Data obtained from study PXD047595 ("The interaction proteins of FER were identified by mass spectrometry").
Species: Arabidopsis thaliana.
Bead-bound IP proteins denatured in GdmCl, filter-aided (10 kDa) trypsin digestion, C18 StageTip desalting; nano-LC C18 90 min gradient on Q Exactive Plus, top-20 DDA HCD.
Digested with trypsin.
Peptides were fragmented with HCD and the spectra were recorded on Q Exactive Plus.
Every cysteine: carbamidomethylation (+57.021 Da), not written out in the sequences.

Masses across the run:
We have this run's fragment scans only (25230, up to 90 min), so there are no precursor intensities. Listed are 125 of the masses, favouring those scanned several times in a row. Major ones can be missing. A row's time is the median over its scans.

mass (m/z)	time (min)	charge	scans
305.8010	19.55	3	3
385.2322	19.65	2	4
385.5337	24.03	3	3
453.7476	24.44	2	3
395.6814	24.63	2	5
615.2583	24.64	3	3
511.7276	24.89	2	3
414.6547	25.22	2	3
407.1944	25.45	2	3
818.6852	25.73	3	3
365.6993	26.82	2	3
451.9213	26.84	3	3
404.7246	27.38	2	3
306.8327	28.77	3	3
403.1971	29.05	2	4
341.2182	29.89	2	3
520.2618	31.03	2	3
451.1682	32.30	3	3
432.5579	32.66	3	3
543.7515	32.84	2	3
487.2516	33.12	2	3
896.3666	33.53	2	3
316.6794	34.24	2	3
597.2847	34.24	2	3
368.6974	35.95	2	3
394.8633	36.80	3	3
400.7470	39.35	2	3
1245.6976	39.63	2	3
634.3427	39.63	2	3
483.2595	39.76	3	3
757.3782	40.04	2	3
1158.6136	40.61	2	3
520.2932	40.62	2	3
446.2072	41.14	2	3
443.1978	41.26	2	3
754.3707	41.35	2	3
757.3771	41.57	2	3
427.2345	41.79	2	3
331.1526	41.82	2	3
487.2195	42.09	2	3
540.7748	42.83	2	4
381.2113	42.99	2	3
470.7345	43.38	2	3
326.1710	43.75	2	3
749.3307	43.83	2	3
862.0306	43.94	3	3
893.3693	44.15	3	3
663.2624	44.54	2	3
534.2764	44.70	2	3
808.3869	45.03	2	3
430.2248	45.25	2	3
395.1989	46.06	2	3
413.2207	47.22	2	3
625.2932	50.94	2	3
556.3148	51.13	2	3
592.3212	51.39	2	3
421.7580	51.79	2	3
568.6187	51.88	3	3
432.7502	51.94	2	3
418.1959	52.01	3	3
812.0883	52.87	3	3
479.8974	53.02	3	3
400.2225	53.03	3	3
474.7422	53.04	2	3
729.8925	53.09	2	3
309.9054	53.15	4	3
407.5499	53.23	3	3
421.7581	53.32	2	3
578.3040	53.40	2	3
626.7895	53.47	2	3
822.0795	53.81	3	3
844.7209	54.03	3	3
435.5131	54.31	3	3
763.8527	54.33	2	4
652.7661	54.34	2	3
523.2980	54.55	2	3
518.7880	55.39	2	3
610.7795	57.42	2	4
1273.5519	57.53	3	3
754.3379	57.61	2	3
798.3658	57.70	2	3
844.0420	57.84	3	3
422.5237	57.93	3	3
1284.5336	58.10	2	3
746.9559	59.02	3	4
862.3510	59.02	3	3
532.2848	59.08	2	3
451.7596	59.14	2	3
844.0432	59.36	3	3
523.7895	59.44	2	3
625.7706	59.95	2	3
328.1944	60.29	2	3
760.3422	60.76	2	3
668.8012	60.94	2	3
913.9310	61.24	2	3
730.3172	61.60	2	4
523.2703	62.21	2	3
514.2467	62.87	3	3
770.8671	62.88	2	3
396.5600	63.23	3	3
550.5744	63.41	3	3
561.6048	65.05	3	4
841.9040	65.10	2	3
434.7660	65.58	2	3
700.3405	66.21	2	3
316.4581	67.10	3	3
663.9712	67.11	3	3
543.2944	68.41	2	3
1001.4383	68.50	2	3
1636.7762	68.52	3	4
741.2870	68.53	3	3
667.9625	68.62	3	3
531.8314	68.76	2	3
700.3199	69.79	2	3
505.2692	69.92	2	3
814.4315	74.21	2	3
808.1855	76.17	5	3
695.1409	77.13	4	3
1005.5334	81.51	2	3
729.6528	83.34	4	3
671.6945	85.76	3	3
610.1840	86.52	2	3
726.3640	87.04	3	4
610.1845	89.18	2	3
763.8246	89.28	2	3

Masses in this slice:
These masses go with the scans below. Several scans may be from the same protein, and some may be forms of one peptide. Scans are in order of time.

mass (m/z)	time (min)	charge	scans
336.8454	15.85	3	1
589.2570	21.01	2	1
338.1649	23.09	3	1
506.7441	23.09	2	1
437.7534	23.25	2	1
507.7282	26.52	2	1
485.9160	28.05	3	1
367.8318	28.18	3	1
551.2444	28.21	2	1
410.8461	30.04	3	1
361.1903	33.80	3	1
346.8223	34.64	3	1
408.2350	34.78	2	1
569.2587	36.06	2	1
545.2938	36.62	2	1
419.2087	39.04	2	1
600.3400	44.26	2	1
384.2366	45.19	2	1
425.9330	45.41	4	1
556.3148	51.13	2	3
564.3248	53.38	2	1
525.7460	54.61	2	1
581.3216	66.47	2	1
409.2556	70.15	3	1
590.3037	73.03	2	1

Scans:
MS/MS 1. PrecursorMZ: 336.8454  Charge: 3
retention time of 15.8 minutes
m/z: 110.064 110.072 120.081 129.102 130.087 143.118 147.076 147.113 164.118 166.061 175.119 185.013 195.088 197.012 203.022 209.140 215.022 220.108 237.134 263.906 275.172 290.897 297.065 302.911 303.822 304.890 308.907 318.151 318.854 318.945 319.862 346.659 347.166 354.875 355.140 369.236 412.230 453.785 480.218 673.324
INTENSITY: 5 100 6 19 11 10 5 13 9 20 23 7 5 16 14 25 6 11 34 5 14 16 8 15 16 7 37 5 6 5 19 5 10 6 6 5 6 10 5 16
Peaks accounted for: 147.11 = y1 +K; 275.17 = y3 +GA; 412.23 = y4 +H; 673.32 = y7 +SSS; 303.82 = y9^3+ +HV; 237.13 = b2 +VH; 129.10 = y1-18; 130.09 = y1-17; 110.06 = b2-18^2+; 209.14 = a2; 110.07 = immonium H
Best hit: VHVSSSHGAK, 99%
Source protein: Protein NRT1/ PTR FAMILY 6.4 (NPF6.4, Q9LVE0)

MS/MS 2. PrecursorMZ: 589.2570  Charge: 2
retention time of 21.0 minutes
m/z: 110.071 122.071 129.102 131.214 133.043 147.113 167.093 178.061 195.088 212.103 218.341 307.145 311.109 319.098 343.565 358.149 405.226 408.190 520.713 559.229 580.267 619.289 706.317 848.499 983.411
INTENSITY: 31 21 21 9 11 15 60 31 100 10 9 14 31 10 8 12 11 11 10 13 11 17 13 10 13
Peaks accounted for: 147.11 = y1 +K; 307.15 = y2 +C; 408.19 = y3 +T; 619.29 = y5 +PN; 706.32 = y6 +S; 983.41 = y8 +YN; 195.09 = b2 +GH; 358.15 = b3 +Y; 559.23 = b5 +NS; 129.10 = y1-18; 167.09 = a2; 212.10 = int. PN; 110.07 = immonium H; 133.04 = immonium C(cam)
Best hit: GHYNSPNTCK, 99%
Source protein: Pathogenesis-related thaumatin superfamily protein (At2g28790, A0A1P8B068)

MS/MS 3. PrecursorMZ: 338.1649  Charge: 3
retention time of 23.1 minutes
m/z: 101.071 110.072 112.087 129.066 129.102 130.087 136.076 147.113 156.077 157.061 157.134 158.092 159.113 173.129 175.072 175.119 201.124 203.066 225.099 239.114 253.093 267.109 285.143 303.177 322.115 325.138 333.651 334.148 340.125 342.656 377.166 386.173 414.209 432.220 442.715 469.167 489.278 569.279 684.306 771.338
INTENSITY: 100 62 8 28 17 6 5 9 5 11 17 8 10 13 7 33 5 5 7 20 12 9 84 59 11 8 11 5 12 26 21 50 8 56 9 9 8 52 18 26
Peaks accounted for: 175.12 = y1 +R; 303.18 = y2 +Q; 432.22 = y3 +E; 569.28 = y4 +H; 285.14 = y4^2+; 684.31 = y5 +D; 342.66 = y5^2+; 771.34 = y6 +S; 386.17 = y6^2+; 442.72 = y7^2+ +L; 129.07 = b2 +GA; 158.09 = y1-17; 414.21 = y3-18; 333.65 = y5-18^2+; 377.17 = y6-18^2+; 101.07 = a2; 173.13 = int. LS-28; 175.07 = int. SD-28; 201.12 = int. LS; 203.07 = int. SD; 225.10 = int. DH-28; 239.11 = int. HE-28; 253.09 = int. DH; 267.11 = int. HE; 322.12 = int. SDH-18; 340.13 = int. SDH; 469.17 = int. SDHE; 110.07 = immonium H; 112.09 = immonium R-17
Best hit: GALSDHEQR, 99%
Source protein: ATP synthase subunit alpha, mitochondrial (ATPA, P92549)

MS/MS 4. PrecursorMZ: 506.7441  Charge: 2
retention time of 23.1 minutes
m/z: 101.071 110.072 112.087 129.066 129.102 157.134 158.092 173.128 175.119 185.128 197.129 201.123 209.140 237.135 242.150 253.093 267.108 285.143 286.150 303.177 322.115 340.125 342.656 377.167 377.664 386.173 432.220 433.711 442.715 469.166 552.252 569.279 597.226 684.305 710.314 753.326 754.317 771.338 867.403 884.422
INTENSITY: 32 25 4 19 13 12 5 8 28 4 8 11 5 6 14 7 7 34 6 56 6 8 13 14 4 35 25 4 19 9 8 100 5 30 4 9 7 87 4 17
The same neutral mass as scan 3, at another charge and at about the same time. Shared peaks include scan 3's y3, y4, y4^2+, y5, y5^2+, y6, y6^2+ and y7^2+.
Peaks accounted for: 175.12 = y1 +R; 303.18 = y2 +Q; 432.22 = y3 +E; 569.28 = y4 +H; 285.14 = y4^2+; 684.31 = y5 +D; 342.66 = y5^2+; 771.34 = y6 +S; 386.17 = y6^2+; 884.42 = y7 +L; 442.72 = y7^2+; 129.07 = b2 +GA; 242.15 = b3 +L; 710.31 = b7; 158.09 = y1-17; 286.15 = y2-17; 552.25 = y4-17; 753.33 = y6-18; 754.32 = y6-17; 377.17 = y6-18^2+; 377.66 = y6-17^2+; 867.40 = y7-17; 433.71 = y7-18^2+; 101.07 = a2; 157.13 = int. AL-28; 173.13 = int. LS-28; 185.13 = int. AL; 201.12 = int. LS; 253.09 = int. DH; 267.11 = int. HE; 322.12 = int. SDH-18; 340.13 = int. SDH; 469.17 = int. SDHE; 110.07 = immonium H; 112.09 = immonium R-17
Best hit: GALSDHEQR, 99%
Source protein: ATP synthase subunit alpha, mitochondrial (ATPA, P92549)

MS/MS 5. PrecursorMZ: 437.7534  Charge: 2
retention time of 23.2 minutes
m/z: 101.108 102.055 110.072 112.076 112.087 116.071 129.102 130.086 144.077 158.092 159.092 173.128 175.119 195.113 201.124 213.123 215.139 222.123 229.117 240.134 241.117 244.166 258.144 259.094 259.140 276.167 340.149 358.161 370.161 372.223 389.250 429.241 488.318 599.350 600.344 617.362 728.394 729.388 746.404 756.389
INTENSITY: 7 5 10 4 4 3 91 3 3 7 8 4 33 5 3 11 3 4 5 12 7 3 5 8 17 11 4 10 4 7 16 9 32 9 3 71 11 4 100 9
Peaks accounted for: 175.12 = y1 +R; 276.17 = y2 +T; 389.25 = y3 +I; 488.32 = y4 +V; 617.36 = y5 +E; 746.40 = y6 +E; 258.14 = b2 +KE; 158.09 = y1-17; 259.14 = y2-17; 372.22 = y3-17; 728.39 = y6-18; 240.13 = b2-18; 241.12 = b2-17; 370.16 = b3-17; 101.11 = a1; 429.24 = precursor-17^2+; 201.12 = int. EV-28; 215.14 = int. IT; 229.12 = int. EV; 259.09 = int. EE; 340.15 = int. EEV-18; 358.16 = int. EEV; 102.06 = immonium E; 112.09 = immonium R-17
Best hit: KEEVITR, 99%
Source protein: Large ribosomal subunit protein eL31x (RPL31C, P51420)

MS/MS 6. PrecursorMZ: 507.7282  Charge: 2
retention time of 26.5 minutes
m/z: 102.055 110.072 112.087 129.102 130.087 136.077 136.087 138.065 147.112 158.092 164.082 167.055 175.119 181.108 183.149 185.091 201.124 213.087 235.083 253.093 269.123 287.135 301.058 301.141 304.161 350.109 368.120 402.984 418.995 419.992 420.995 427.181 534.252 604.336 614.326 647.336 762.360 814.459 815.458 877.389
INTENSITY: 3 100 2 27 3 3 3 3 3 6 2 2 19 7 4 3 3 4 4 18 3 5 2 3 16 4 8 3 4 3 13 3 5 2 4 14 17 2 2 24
Peaks accounted for: 175.12 = y1 +R; 304.16 = y2 +E; 534.25 = y4 +TE; 647.34 = y5 +I; 762.36 = y6 +D; 877.39 = y7 +D; 253.09 = b2 +HD; 368.12 = b3 +D; 158.09 = y1-17; 287.14 = y2-17; 235.08 = b2-18; 350.11 = b3-18; 102.06 = immonium E; 110.07 = immonium H; 112.09 = immonium R-17
Best hit: HDDITEER, 99%
Source protein: Photosystem I P700 chlorophyll a apoprotein A2 (psaB, P56767)

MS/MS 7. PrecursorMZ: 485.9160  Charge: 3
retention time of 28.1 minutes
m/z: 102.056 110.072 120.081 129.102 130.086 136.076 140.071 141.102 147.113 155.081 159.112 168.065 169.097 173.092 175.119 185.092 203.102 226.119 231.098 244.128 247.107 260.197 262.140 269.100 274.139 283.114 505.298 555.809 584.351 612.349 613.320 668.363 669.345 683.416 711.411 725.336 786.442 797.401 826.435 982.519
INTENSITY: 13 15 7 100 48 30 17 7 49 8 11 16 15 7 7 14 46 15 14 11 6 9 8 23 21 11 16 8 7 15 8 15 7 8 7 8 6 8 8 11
Peaks accounted for: 147.11 = y1 +K; 260.20 = y2 +I; 505.30 = y5 +GST; 668.36 = y6 +Y; 797.40 = y7 +E; 982.52 = y9 +GK; 555.81 = y10^2+ +K; 613.32 = y11^2+ +D; 231.10 = b2 +TE; 129.10 = y1-18; 130.09 = y1-17; 203.10 = a2; 244.13 = int. DK; 102.06 = immonium E; 136.08 = immonium Y
Best hit: TEDKGKEYGSTIK, 99%
Source protein: hypothetical protein (At1g52510, A0A178W824)

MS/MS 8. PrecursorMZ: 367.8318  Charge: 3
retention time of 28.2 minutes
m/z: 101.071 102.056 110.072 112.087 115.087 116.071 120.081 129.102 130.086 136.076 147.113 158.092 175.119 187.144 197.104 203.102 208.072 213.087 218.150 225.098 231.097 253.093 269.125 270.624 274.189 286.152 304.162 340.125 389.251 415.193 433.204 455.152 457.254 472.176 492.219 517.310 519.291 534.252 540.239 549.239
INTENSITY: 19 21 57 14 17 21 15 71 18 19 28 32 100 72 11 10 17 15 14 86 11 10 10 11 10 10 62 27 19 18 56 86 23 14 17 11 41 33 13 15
Compared with scan 6, the neutral mass is about 87.03 Da heavier. Shared peaks include scan 6's y1, y2 and y4. Shifted by that mass: that scan's b2 to 340.13 (b3 here), b3 to 455.15 (b4 here).
Peaks accounted for: 175.12 = y1 +R; 304.16 = y2 +E; 433.20 = y3 +E; 534.25 = y4 +T; 225.10 = b2 +SH; 340.13 = b3 +D; 455.15 = b4 +D; 158.09 = y1-17; 286.15 = y2-18; 415.19 = y3-18; 197.10 = a2; 203.10 = int. TE-28; 213.09 = int. TE-18; 231.10 = int. TE; 253.09 = int. HD; 102.06 = immonium E; 110.07 = immonium H; 112.09 = immonium R-17
Best hit: SHDDITEER, 99%
Source protein: Photosystem I P700 chlorophyll a apoprotein A2 (psaB, P56767)

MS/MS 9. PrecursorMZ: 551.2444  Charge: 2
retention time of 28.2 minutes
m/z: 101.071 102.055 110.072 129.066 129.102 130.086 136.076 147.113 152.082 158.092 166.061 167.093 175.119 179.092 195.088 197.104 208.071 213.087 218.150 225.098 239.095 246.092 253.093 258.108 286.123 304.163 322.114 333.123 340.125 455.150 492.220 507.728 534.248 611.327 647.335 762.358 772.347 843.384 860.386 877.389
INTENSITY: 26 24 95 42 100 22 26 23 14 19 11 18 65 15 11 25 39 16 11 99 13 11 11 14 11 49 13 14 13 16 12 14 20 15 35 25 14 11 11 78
The same neutral mass as scan 8, in a different charge state and at about the same time. The peaks in common include that scan's b2, b3, b4, y1, y2 and y4.
Peaks accounted for: 175.12 = y1 +R; 304.16 = y2 +E; 534.25 = y4 +TE; 647.34 = y5 +I; 762.36 = y6 +D; 877.39 = y7 +D; 507.73 = y8^2+ +H; 225.10 = b2 +SH; 340.13 = b3 +D; 455.15 = b4 +D; 158.09 = y1-17; 322.11 = b3-18; 197.10 = a2; 253.09 = int. HD; 102.06 = immonium E; 110.07 = immonium H
Best hit: SHDDITEER, 99%
Source protein: Photosystem I P700 chlorophyll a apoprotein A2 (psaB, P56767)

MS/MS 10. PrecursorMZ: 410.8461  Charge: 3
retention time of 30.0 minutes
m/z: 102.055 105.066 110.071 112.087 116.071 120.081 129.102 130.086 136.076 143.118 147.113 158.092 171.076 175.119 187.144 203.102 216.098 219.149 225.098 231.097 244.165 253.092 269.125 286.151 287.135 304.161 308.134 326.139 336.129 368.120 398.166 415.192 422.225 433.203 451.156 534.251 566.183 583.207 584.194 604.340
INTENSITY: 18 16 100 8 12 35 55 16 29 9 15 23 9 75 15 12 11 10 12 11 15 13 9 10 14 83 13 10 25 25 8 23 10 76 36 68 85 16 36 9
Relative to scan 9, this peptide measures about 129.04 Da heavier. Recurring here: that scan's y1, y2 and y4. Shifted by that mass: that scan's b4 to 584.19 (b5 here).
Peaks accounted for: 175.12 = y1 +R; 304.16 = y2 +E; 433.20 = y3 +E; 534.25 = y4 +T; 584.19 = b5; 158.09 = y1-17; 286.15 = y2-18; 287.14 = y2-17; 415.19 = y3-18; 336.13 = b3-18; 451.16 = b4-18; 566.18 = b5-18; 102.06 = a1; 203.10 = int. TE-28; 225.10 = int. SH; 231.10 = int. TE; 253.09 = int. HD; 368.12 = int. HDD; 110.07 = immonium H; 112.09 = immonium R-17
Best hit: ESHDDITEER, 99%
Source protein: Photosystem I P700 chlorophyll a apoprotein A2 (psaB, P56767)

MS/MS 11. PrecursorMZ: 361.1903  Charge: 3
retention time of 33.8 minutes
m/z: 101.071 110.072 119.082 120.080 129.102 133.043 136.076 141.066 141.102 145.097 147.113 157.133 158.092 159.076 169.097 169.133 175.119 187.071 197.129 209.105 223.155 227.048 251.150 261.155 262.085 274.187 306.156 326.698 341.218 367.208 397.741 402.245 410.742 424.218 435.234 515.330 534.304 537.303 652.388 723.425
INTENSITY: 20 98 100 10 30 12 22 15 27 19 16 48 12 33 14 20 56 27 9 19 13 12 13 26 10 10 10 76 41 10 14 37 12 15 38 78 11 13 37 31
Peaks accounted for: 175.12 = y1 +R; 274.19 = y2 +V; 402.25 = y3 +Q; 515.33 = y4 +L; 652.39 = y5 +H; 326.70 = y5^2+; 723.43 = y6 +A; 410.74 = y7^2+ +P; 262.09 = b2 +TC; 158.09 = y1-17; 141.10 = int. PA-28; 169.10 = int. PA; 209.11 = int. AH; 223.16 = int. HL-28; 251.15 = int. HL; 306.16 = int. PAH; 341.22 = int. LQV; 101.07 = immonium Q; 110.07 = immonium H; 133.04 = immonium C(cam)
Best hit: TCPAHLQVR, 99%
Source protein: Pathogenesis-related thaumatin superfamily protein (At2g28790, A0A1P8B068)

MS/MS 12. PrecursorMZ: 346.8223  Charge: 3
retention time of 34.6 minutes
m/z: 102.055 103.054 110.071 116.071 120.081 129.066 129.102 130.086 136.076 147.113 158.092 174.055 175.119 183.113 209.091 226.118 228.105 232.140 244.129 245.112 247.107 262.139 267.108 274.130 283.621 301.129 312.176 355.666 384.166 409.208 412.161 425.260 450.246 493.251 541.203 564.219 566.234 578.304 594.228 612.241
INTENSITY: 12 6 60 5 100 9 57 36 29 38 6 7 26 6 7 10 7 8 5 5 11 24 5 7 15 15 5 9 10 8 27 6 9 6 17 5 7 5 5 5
Peaks accounted for: 147.11 = y1 +K; 262.14 = y2 +D; 409.21 = y3 +F; 129.10 = y1-18; 130.09 = y1-17; 244.13 = y2-18; 245.11 = y2-17; 412.16 = b3-18; 541.20 = b4-18; 612.24 = b5-18; 102.06 = a1; 267.11 = int. HE; 301.13 = int. YH; 110.07 = immonium H; 120.08 = immonium F; 136.08 = immonium Y
Best hit: EYHEAFDK, 90%
Source protein: hypothetical protein (At1g52510, A0A178W824)

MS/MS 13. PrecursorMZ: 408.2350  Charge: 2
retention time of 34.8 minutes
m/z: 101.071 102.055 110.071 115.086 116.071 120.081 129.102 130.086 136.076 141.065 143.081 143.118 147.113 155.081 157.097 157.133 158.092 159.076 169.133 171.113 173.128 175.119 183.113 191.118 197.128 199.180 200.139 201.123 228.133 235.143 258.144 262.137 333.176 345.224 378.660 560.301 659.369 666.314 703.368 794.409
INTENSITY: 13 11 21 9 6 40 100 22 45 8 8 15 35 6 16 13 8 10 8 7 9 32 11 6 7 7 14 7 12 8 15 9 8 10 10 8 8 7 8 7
Peaks accounted for: 147.11 = y1 +K; 262.14 = y2 +D; 333.18 = y3 +A; 560.30 = y6 +GAV; 659.37 = y7 +V; 157.10 = b2 +GV; 130.09 = y1-17; 129.10 = a2; 228.13 = int. VGA
Best hit: GVVGAVADK, 99%
Source protein: Inosine-5'-monophosphate dehydrogenase 2 (At1g16350, Q9SA34) (or a close relative)

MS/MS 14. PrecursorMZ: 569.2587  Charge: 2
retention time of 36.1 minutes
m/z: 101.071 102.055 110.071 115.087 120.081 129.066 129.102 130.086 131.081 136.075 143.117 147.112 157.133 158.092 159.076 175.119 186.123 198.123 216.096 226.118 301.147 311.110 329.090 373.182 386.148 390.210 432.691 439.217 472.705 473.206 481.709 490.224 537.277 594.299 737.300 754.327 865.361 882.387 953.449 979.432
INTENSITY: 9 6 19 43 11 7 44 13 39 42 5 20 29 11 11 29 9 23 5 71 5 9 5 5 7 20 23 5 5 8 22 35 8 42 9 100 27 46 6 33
Peaks accounted for: 175.12 = y1 +R; 390.21 = y3 +SQ; 537.28 = y4 +F; 594.30 = y5 +G; 754.33 = y6 +C; 882.39 = y7 +Q; 979.43 = y8 +P; 490.22 = y8^2+; 159.08 = b2 +SA; 158.09 = y1-17; 373.18 = y3-17; 737.30 = y6-17; 865.36 = y7-17; 432.69 = y7-18^2+; 481.71 = y8-17^2+; 131.08 = a2; 198.12 = int. PQ-28; 216.10 = int. SQ; 226.12 = int. PQ; 386.15 = int. PQC; 101.07 = immonium Q; 120.08 = immonium F
Best hit: SAPQCGFSQR, 99%
Source protein: Bifunctional monothiol glutaredoxin-S16, chloroplastic (GRXS16, Q8H7F6)

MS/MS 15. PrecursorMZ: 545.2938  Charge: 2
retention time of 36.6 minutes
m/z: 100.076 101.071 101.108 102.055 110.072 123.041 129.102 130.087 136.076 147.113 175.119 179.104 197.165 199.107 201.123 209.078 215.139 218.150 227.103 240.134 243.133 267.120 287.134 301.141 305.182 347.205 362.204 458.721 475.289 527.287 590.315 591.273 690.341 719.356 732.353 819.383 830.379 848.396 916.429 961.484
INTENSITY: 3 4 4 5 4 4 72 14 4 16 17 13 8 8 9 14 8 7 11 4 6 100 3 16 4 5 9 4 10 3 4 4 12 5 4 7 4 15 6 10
Peaks accounted for: 147.11 = y1 +K; 218.15 = y2 +A; 305.18 = y3 +S; 362.20 = y4 +G; 475.29 = y5 +L; 590.32 = y6 +D; 719.36 = y7 +E; 848.40 = y8 +E; 961.48 = y9 +L; 129.10 = y1-18; 130.09 = y1-17; 201.12 = y2-17; 101.11 = a1; 102.06 = immonium E
Best hit: KLEEDLGSAK, 99%
Source protein: MAR-binding filament-like protein 1 (MFP1, Q9LW85)

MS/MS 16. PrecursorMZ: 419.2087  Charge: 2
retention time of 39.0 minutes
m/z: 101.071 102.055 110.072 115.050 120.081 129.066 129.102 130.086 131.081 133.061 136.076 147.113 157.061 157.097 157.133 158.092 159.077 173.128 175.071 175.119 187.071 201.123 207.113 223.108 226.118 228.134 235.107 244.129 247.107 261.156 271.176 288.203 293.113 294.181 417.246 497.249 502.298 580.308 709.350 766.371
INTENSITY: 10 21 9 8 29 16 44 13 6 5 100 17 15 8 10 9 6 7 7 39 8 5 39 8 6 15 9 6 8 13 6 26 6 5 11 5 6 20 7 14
Peaks accounted for: 175.12 = y1 +R; 288.20 = y2 +L; 417.25 = y3 +E; 580.31 = y4 +Y; 709.35 = y5 +E; 766.37 = y6 +G; 129.07 = b2 +AG; 158.09 = y1-17; 271.18 = y2-17; 101.07 = a2; 159.08 = int. GE-28; 187.07 = int. GE; 293.11 = int. EY; 102.06 = immonium E; 136.08 = immonium Y
Best hit: AGEYELR, 98%
Source protein: AP-1 complex subunit mu-2 (AP1M2, O22715) (or a close relative)

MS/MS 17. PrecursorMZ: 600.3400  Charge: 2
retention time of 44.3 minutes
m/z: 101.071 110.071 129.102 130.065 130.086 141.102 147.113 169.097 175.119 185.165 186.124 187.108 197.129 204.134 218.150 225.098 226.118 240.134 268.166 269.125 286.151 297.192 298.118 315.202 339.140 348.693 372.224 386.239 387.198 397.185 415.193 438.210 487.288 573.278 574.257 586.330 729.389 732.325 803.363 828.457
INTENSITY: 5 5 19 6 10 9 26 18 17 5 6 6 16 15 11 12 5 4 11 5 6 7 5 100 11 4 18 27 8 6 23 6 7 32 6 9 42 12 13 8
Peaks accounted for: 147.11 = y1 +K; 204.13 = y2 +G; 372.22 = y4 +PA; 729.39 = b7; 828.46 = b8 +V; 129.10 = y1-18; 130.09 = y1-17; 186.12 = y2-18; 187.11 = y2-17; 226.12 = int. PAG; 268.17 = int. VPA
Best hit: RTGSIVDVPAGK, 90%
Source protein: ATP synthase subunit alpha, mitochondrial (ATPA, P92549)

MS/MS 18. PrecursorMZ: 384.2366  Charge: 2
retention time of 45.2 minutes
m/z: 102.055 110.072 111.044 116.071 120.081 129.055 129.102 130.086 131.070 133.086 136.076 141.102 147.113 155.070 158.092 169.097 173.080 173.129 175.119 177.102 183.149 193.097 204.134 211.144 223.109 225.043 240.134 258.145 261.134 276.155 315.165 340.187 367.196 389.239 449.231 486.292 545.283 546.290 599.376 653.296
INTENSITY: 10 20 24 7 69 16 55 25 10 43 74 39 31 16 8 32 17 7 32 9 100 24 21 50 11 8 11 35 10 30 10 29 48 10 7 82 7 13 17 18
Peaks accounted for: 147.11 = y1 +K; 276.16 = y2 +E; 389.24 = y3 +I; 486.29 = y4 +P; 599.38 = y5 +L; 169.10 = b2 +AP; 129.10 = y1-18; 130.09 = y1-17; 258.15 = y2-18; 141.10 = a2; 340.19 = int. PIE; 102.06 = immonium E
Best hit: APLPIEK, 99%
Source protein: ATP synthase subunit alpha, mitochondrial (ATPA, P92549)

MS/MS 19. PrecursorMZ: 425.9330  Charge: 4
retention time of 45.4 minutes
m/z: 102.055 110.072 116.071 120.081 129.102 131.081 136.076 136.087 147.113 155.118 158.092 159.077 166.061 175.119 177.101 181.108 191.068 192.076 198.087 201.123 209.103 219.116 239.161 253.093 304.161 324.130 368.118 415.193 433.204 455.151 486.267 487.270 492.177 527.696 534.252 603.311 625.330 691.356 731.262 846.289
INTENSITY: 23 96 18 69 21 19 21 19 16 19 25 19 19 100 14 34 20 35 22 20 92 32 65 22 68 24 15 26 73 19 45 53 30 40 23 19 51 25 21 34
Relative to scan 10, the neutral mass is about 470.19 Da heavier. The peaks in common include that scan's y1, y2, y3 and y4.
Peaks accounted for: 175.12 = y1 +R; 304.16 = y2 +E; 433.20 = y3 +E; 534.25 = y4 +T; 209.10 = b2 +AH; 324.13 = b3 +D; 527.70 = b9^2+; 158.09 = y1-17; 415.19 = y3-18; 181.11 = a2; 253.09 = int. HD; 368.12 = int. HDD; 455.15 = int. SHDD; 102.06 = immonium E; 110.07 = immonium H; 120.08 = immonium F
Best hit: AHDFESHDDITEER, 99%
Source protein: Photosystem I P700 chlorophyll a apoprotein A2 (psaB, P56767)

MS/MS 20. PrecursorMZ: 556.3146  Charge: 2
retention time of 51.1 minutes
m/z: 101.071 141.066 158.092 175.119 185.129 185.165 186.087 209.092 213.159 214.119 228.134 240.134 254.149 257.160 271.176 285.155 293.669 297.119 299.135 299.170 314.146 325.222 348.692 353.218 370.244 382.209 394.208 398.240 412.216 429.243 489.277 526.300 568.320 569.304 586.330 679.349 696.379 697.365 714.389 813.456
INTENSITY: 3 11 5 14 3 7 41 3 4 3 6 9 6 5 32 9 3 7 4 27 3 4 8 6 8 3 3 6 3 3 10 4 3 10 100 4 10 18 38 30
Peaks accounted for: 175.12 = y1 +R; 714.39 = y6; 813.46 = y7 +V; 299.17 = b3 +QLG; 398.24 = b4 +V; 158.09 = y1-17; 696.38 = y6-18; 697.37 = y6-17; 348.69 = y6-18^2+; 101.07 = a1; 271.18 = a3; 370.24 = a4; 214.12 = int. VN; 228.13 = int. QV
Best hit: QLGVNPQVTR, 85%
Source protein: Probable disease resistance protein At4g19520 (At4g19520, F4JT82)

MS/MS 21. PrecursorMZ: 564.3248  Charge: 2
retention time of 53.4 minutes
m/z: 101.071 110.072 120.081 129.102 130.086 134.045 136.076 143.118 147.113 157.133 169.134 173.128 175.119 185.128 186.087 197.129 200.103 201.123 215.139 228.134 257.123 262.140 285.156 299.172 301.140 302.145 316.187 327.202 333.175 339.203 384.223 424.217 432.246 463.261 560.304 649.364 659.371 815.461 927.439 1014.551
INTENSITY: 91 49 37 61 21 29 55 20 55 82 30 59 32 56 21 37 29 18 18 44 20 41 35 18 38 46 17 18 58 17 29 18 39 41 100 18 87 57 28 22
Compared with scan 13, the neutral mass is about 312.18 Da heavier. The peaks in common include that scan's y1, y2, y3, y6 and y7.
Peaks accounted for: 147.11 = y1 +K; 262.14 = y2 +D; 333.18 = y3 +A; 432.25 = y4 +V; 560.30 = y6 +GA; 659.37 = y7 +V; 815.46 = y9 +GV; 1014.55 = y11 +AQ; 185.13 = b2 +IA; 129.10 = y1-18; 130.09 = y1-17; 463.26 = y10-18^2+; 157.13 = a2; 186.09 = int. QG; 200.10 = int. AQ; 228.13 = int. VGA; 257.12 = int. AQG; 285.16 = int. QGV; 299.17 = int. GAVA; 327.20 = int. VVGA; 384.22 = int. QGVV; 101.07 = immonium Q
Best hit: IAQGVVGAVADK, 99%
Source protein: Inosine-5'-monophosphate dehydrogenase 2 (At1g16350, Q9SA34) (or a close relative)

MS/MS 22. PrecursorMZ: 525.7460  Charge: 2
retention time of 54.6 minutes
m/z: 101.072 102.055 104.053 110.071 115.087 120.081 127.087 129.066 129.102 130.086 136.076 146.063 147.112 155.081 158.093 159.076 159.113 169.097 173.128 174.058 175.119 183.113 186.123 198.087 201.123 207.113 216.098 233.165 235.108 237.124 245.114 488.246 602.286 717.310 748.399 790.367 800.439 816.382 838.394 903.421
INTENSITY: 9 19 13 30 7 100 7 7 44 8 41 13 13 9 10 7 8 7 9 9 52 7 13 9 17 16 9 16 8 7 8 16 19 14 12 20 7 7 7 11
Peaks accounted for: 175.12 = y1 +R; 748.40 = y8; 174.06 = b1 +[+42.0106]-M; 158.09 = y1-17; 146.06 = a1; 102.06 = immonium E; 104.05 = immonium M
Best hit: [+42.0106]-MEGSSSAIAR, 90%
Source protein: COP9 signalosome complex subunit 5a (CSN5A, Q8LAZ7)

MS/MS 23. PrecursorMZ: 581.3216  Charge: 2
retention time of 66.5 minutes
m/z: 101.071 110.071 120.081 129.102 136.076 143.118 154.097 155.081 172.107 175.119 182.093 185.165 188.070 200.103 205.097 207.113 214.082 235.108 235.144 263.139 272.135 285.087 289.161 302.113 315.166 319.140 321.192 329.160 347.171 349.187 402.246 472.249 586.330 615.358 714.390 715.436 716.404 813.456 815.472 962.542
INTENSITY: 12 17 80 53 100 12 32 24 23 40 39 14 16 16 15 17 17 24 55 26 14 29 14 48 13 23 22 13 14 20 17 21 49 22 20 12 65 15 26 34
Peaks accounted for: 175.12 = y1 +R; 289.16 = y2 +N; 402.25 = y3 +I; 615.36 = y5 +NV; 716.40 = y6 +T; 815.47 = y7 +V; 962.54 = y8 +F; 200.10 = b2 +QA; 347.17 = b3 +F; 272.14 = y2-17; 182.09 = b2-18; 329.16 = b3-18; 101.07 = a1; 172.11 = a2; 315.17 = int. VTN; 120.08 = immonium F
Best hit: QAFVTNVINR, 99%
Source protein: GDSL esterase/lipase ESM1 (ESM1, Q9LJG3)

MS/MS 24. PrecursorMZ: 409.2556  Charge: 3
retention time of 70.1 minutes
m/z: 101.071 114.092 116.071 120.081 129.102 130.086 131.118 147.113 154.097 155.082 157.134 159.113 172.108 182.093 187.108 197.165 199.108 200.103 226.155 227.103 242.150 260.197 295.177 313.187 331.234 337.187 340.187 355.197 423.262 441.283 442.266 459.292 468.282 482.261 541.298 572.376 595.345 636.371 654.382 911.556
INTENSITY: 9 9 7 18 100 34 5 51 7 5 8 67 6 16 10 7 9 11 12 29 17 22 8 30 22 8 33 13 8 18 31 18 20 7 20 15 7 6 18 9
Peaks accounted for: 147.11 = y1 +K; 260.20 = y2 +L; 331.23 = y3 +A; 459.29 = y4 +Q; 572.38 = y5 +L; 911.56 = y8 +PEL; 187.11 = b2 +SV; 541.30 = b5 +KPE; 654.38 = b6 +L; 129.10 = y1-18; 130.09 = y1-17; 441.28 = y4-18; 442.27 = y4-17; 636.37 = b6-18; 159.11 = a2; 172.11 = int. QA-28; 199.11 = int. PE-28; 200.10 = int. QA; 226.16 = int. KP; 227.10 = int. PE; 242.15 = int. LQ; 313.19 = int. LQA; 337.19 = int. KPE-18; 340.19 = int. PEL; 355.20 = int. KPE; 468.28 = int. KPEL; 101.07 = immonium Q
Best hit: SVKPELLQALK, 99%
Source protein: ATP synthase subunit alpha, mitochondrial (ATPA, P92549)

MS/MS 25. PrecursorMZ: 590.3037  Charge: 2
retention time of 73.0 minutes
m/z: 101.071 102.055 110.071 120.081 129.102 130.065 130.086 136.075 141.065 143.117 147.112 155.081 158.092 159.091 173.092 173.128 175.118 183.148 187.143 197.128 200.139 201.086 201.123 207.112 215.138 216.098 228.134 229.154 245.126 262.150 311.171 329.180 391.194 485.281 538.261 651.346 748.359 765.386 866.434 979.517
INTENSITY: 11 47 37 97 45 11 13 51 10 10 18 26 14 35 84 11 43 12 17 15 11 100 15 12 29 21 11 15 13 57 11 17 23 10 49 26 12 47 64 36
Peaks accounted for: 175.12 = y1 +R; 262.15 = y2 +S; 391.19 = y3 +E; 538.26 = y4 +F; 651.35 = y5 +L; 765.39 = y6 +N; 866.43 = y7 +T; 979.52 = y8 +L; 201.09 = b2 +AE; 158.09 = y1-17; 245.13 = y2-17; 748.36 = y6-17; 173.09 = a2; 187.14 = int. LT-28; 197.13 = int. LT-18; 200.14 = int. NL-28; 215.14 = int. LT; 216.10 = int. TN; 228.13 = int. NL; 311.17 = int. LTN-18; 329.18 = int. LTN; 102.06 = immonium E; 120.08 = immonium F
Best hit: AELTNLFESR, 99%
Source protein: ATP synthase subunit alpha, mitochondrial (ATPA, P92549)

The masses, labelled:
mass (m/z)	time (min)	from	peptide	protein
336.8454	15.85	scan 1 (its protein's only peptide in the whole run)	VHVSSSHGAK	NPF6.4 (rests on one peptide)
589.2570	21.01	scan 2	GHYNSPNTCK	Pathogenesis-related thaumatin superfamily protein (A0A1P8B068)
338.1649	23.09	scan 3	GALSDHEQR	ATPA
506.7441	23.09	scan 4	GALSDHEQR	ATPA
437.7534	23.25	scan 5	KEEVITR	RPL31C
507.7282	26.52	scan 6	HDDITEER	psaB
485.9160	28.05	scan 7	TEDKGKEYGSTIK	hypothetical protein (A0A178W824)
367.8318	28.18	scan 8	SHDDITEER	psaB
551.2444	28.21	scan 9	SHDDITEER	psaB
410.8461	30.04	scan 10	ESHDDITEER	psaB
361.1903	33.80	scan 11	TCPAHLQVR	Pathogenesis-related thaumatin superfamily protein (A0A1P8B068)
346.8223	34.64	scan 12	EYHEAFDK	hypothetical protein (A0A178W824)
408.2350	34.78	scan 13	GVVGAVADK	At1g16350 (or a close relative)
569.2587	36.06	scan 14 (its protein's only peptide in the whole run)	SAPQCGFSQR	GRXS16 (rests on one peptide)
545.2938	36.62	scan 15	KLEEDLGSAK	MFP1
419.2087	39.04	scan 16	AGEYELR	AP1M2 (or a close relative)
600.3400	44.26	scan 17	RTGSIVDVPAGK	ATPA
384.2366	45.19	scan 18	APLPIEK	ATPA
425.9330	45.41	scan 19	AHDFESHDDITEER	psaB
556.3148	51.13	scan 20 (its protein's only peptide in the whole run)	QLGVNPQVTR	At4g19520 (rests on one peptide)
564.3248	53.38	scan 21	IAQGVVGAVADK	At1g16350 (or a close relative)
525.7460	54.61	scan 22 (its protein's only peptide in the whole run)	[+42.0106]-MEGSSSAIAR	CSN5A (rests on one peptide)
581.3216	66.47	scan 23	QAFVTNVINR	ESM1
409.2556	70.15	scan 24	SVKPELLQALK	ATPA
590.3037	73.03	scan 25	AELTNLFESR	ATPA

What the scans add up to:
- Scans 2 and 11: 2 peptides of Pathogenesis-related thaumatin superfamily protein (At2g28790, A0A1P8B068). These scans cover residues 191-199 and 224-233 of its 274 residues.
- Scans 3, 4, 17, 18, 24 and 25: 5 peptides of ATP synthase subunit alpha, mitochondrial (ATPA, P92549). These scans cover residues 8-17, 92-103, 121-129, 437-443 and 474-484 of its 507 residues.
- Scans 6, 8, 9, 10 and 19: 4 peptides of Photosystem I P700 chlorophyll a apoprotein A2 (psaB, P56767). These scans cover residues 28-41 of its 734 residues.
- Scans 7 and 12: 2 peptides of hypothetical protein (At1g52510, A0A178W824). These scans cover residues 95-107 and 181-188 of its 380 residues.
- Scans 13 and 21: 2 peptides of Inosine-5'-monophosphate dehydrogenase 2 (At1g16350, Q9SA34). These scans cover residues 427-438 of its 502 residues. Each could also come from a close relative.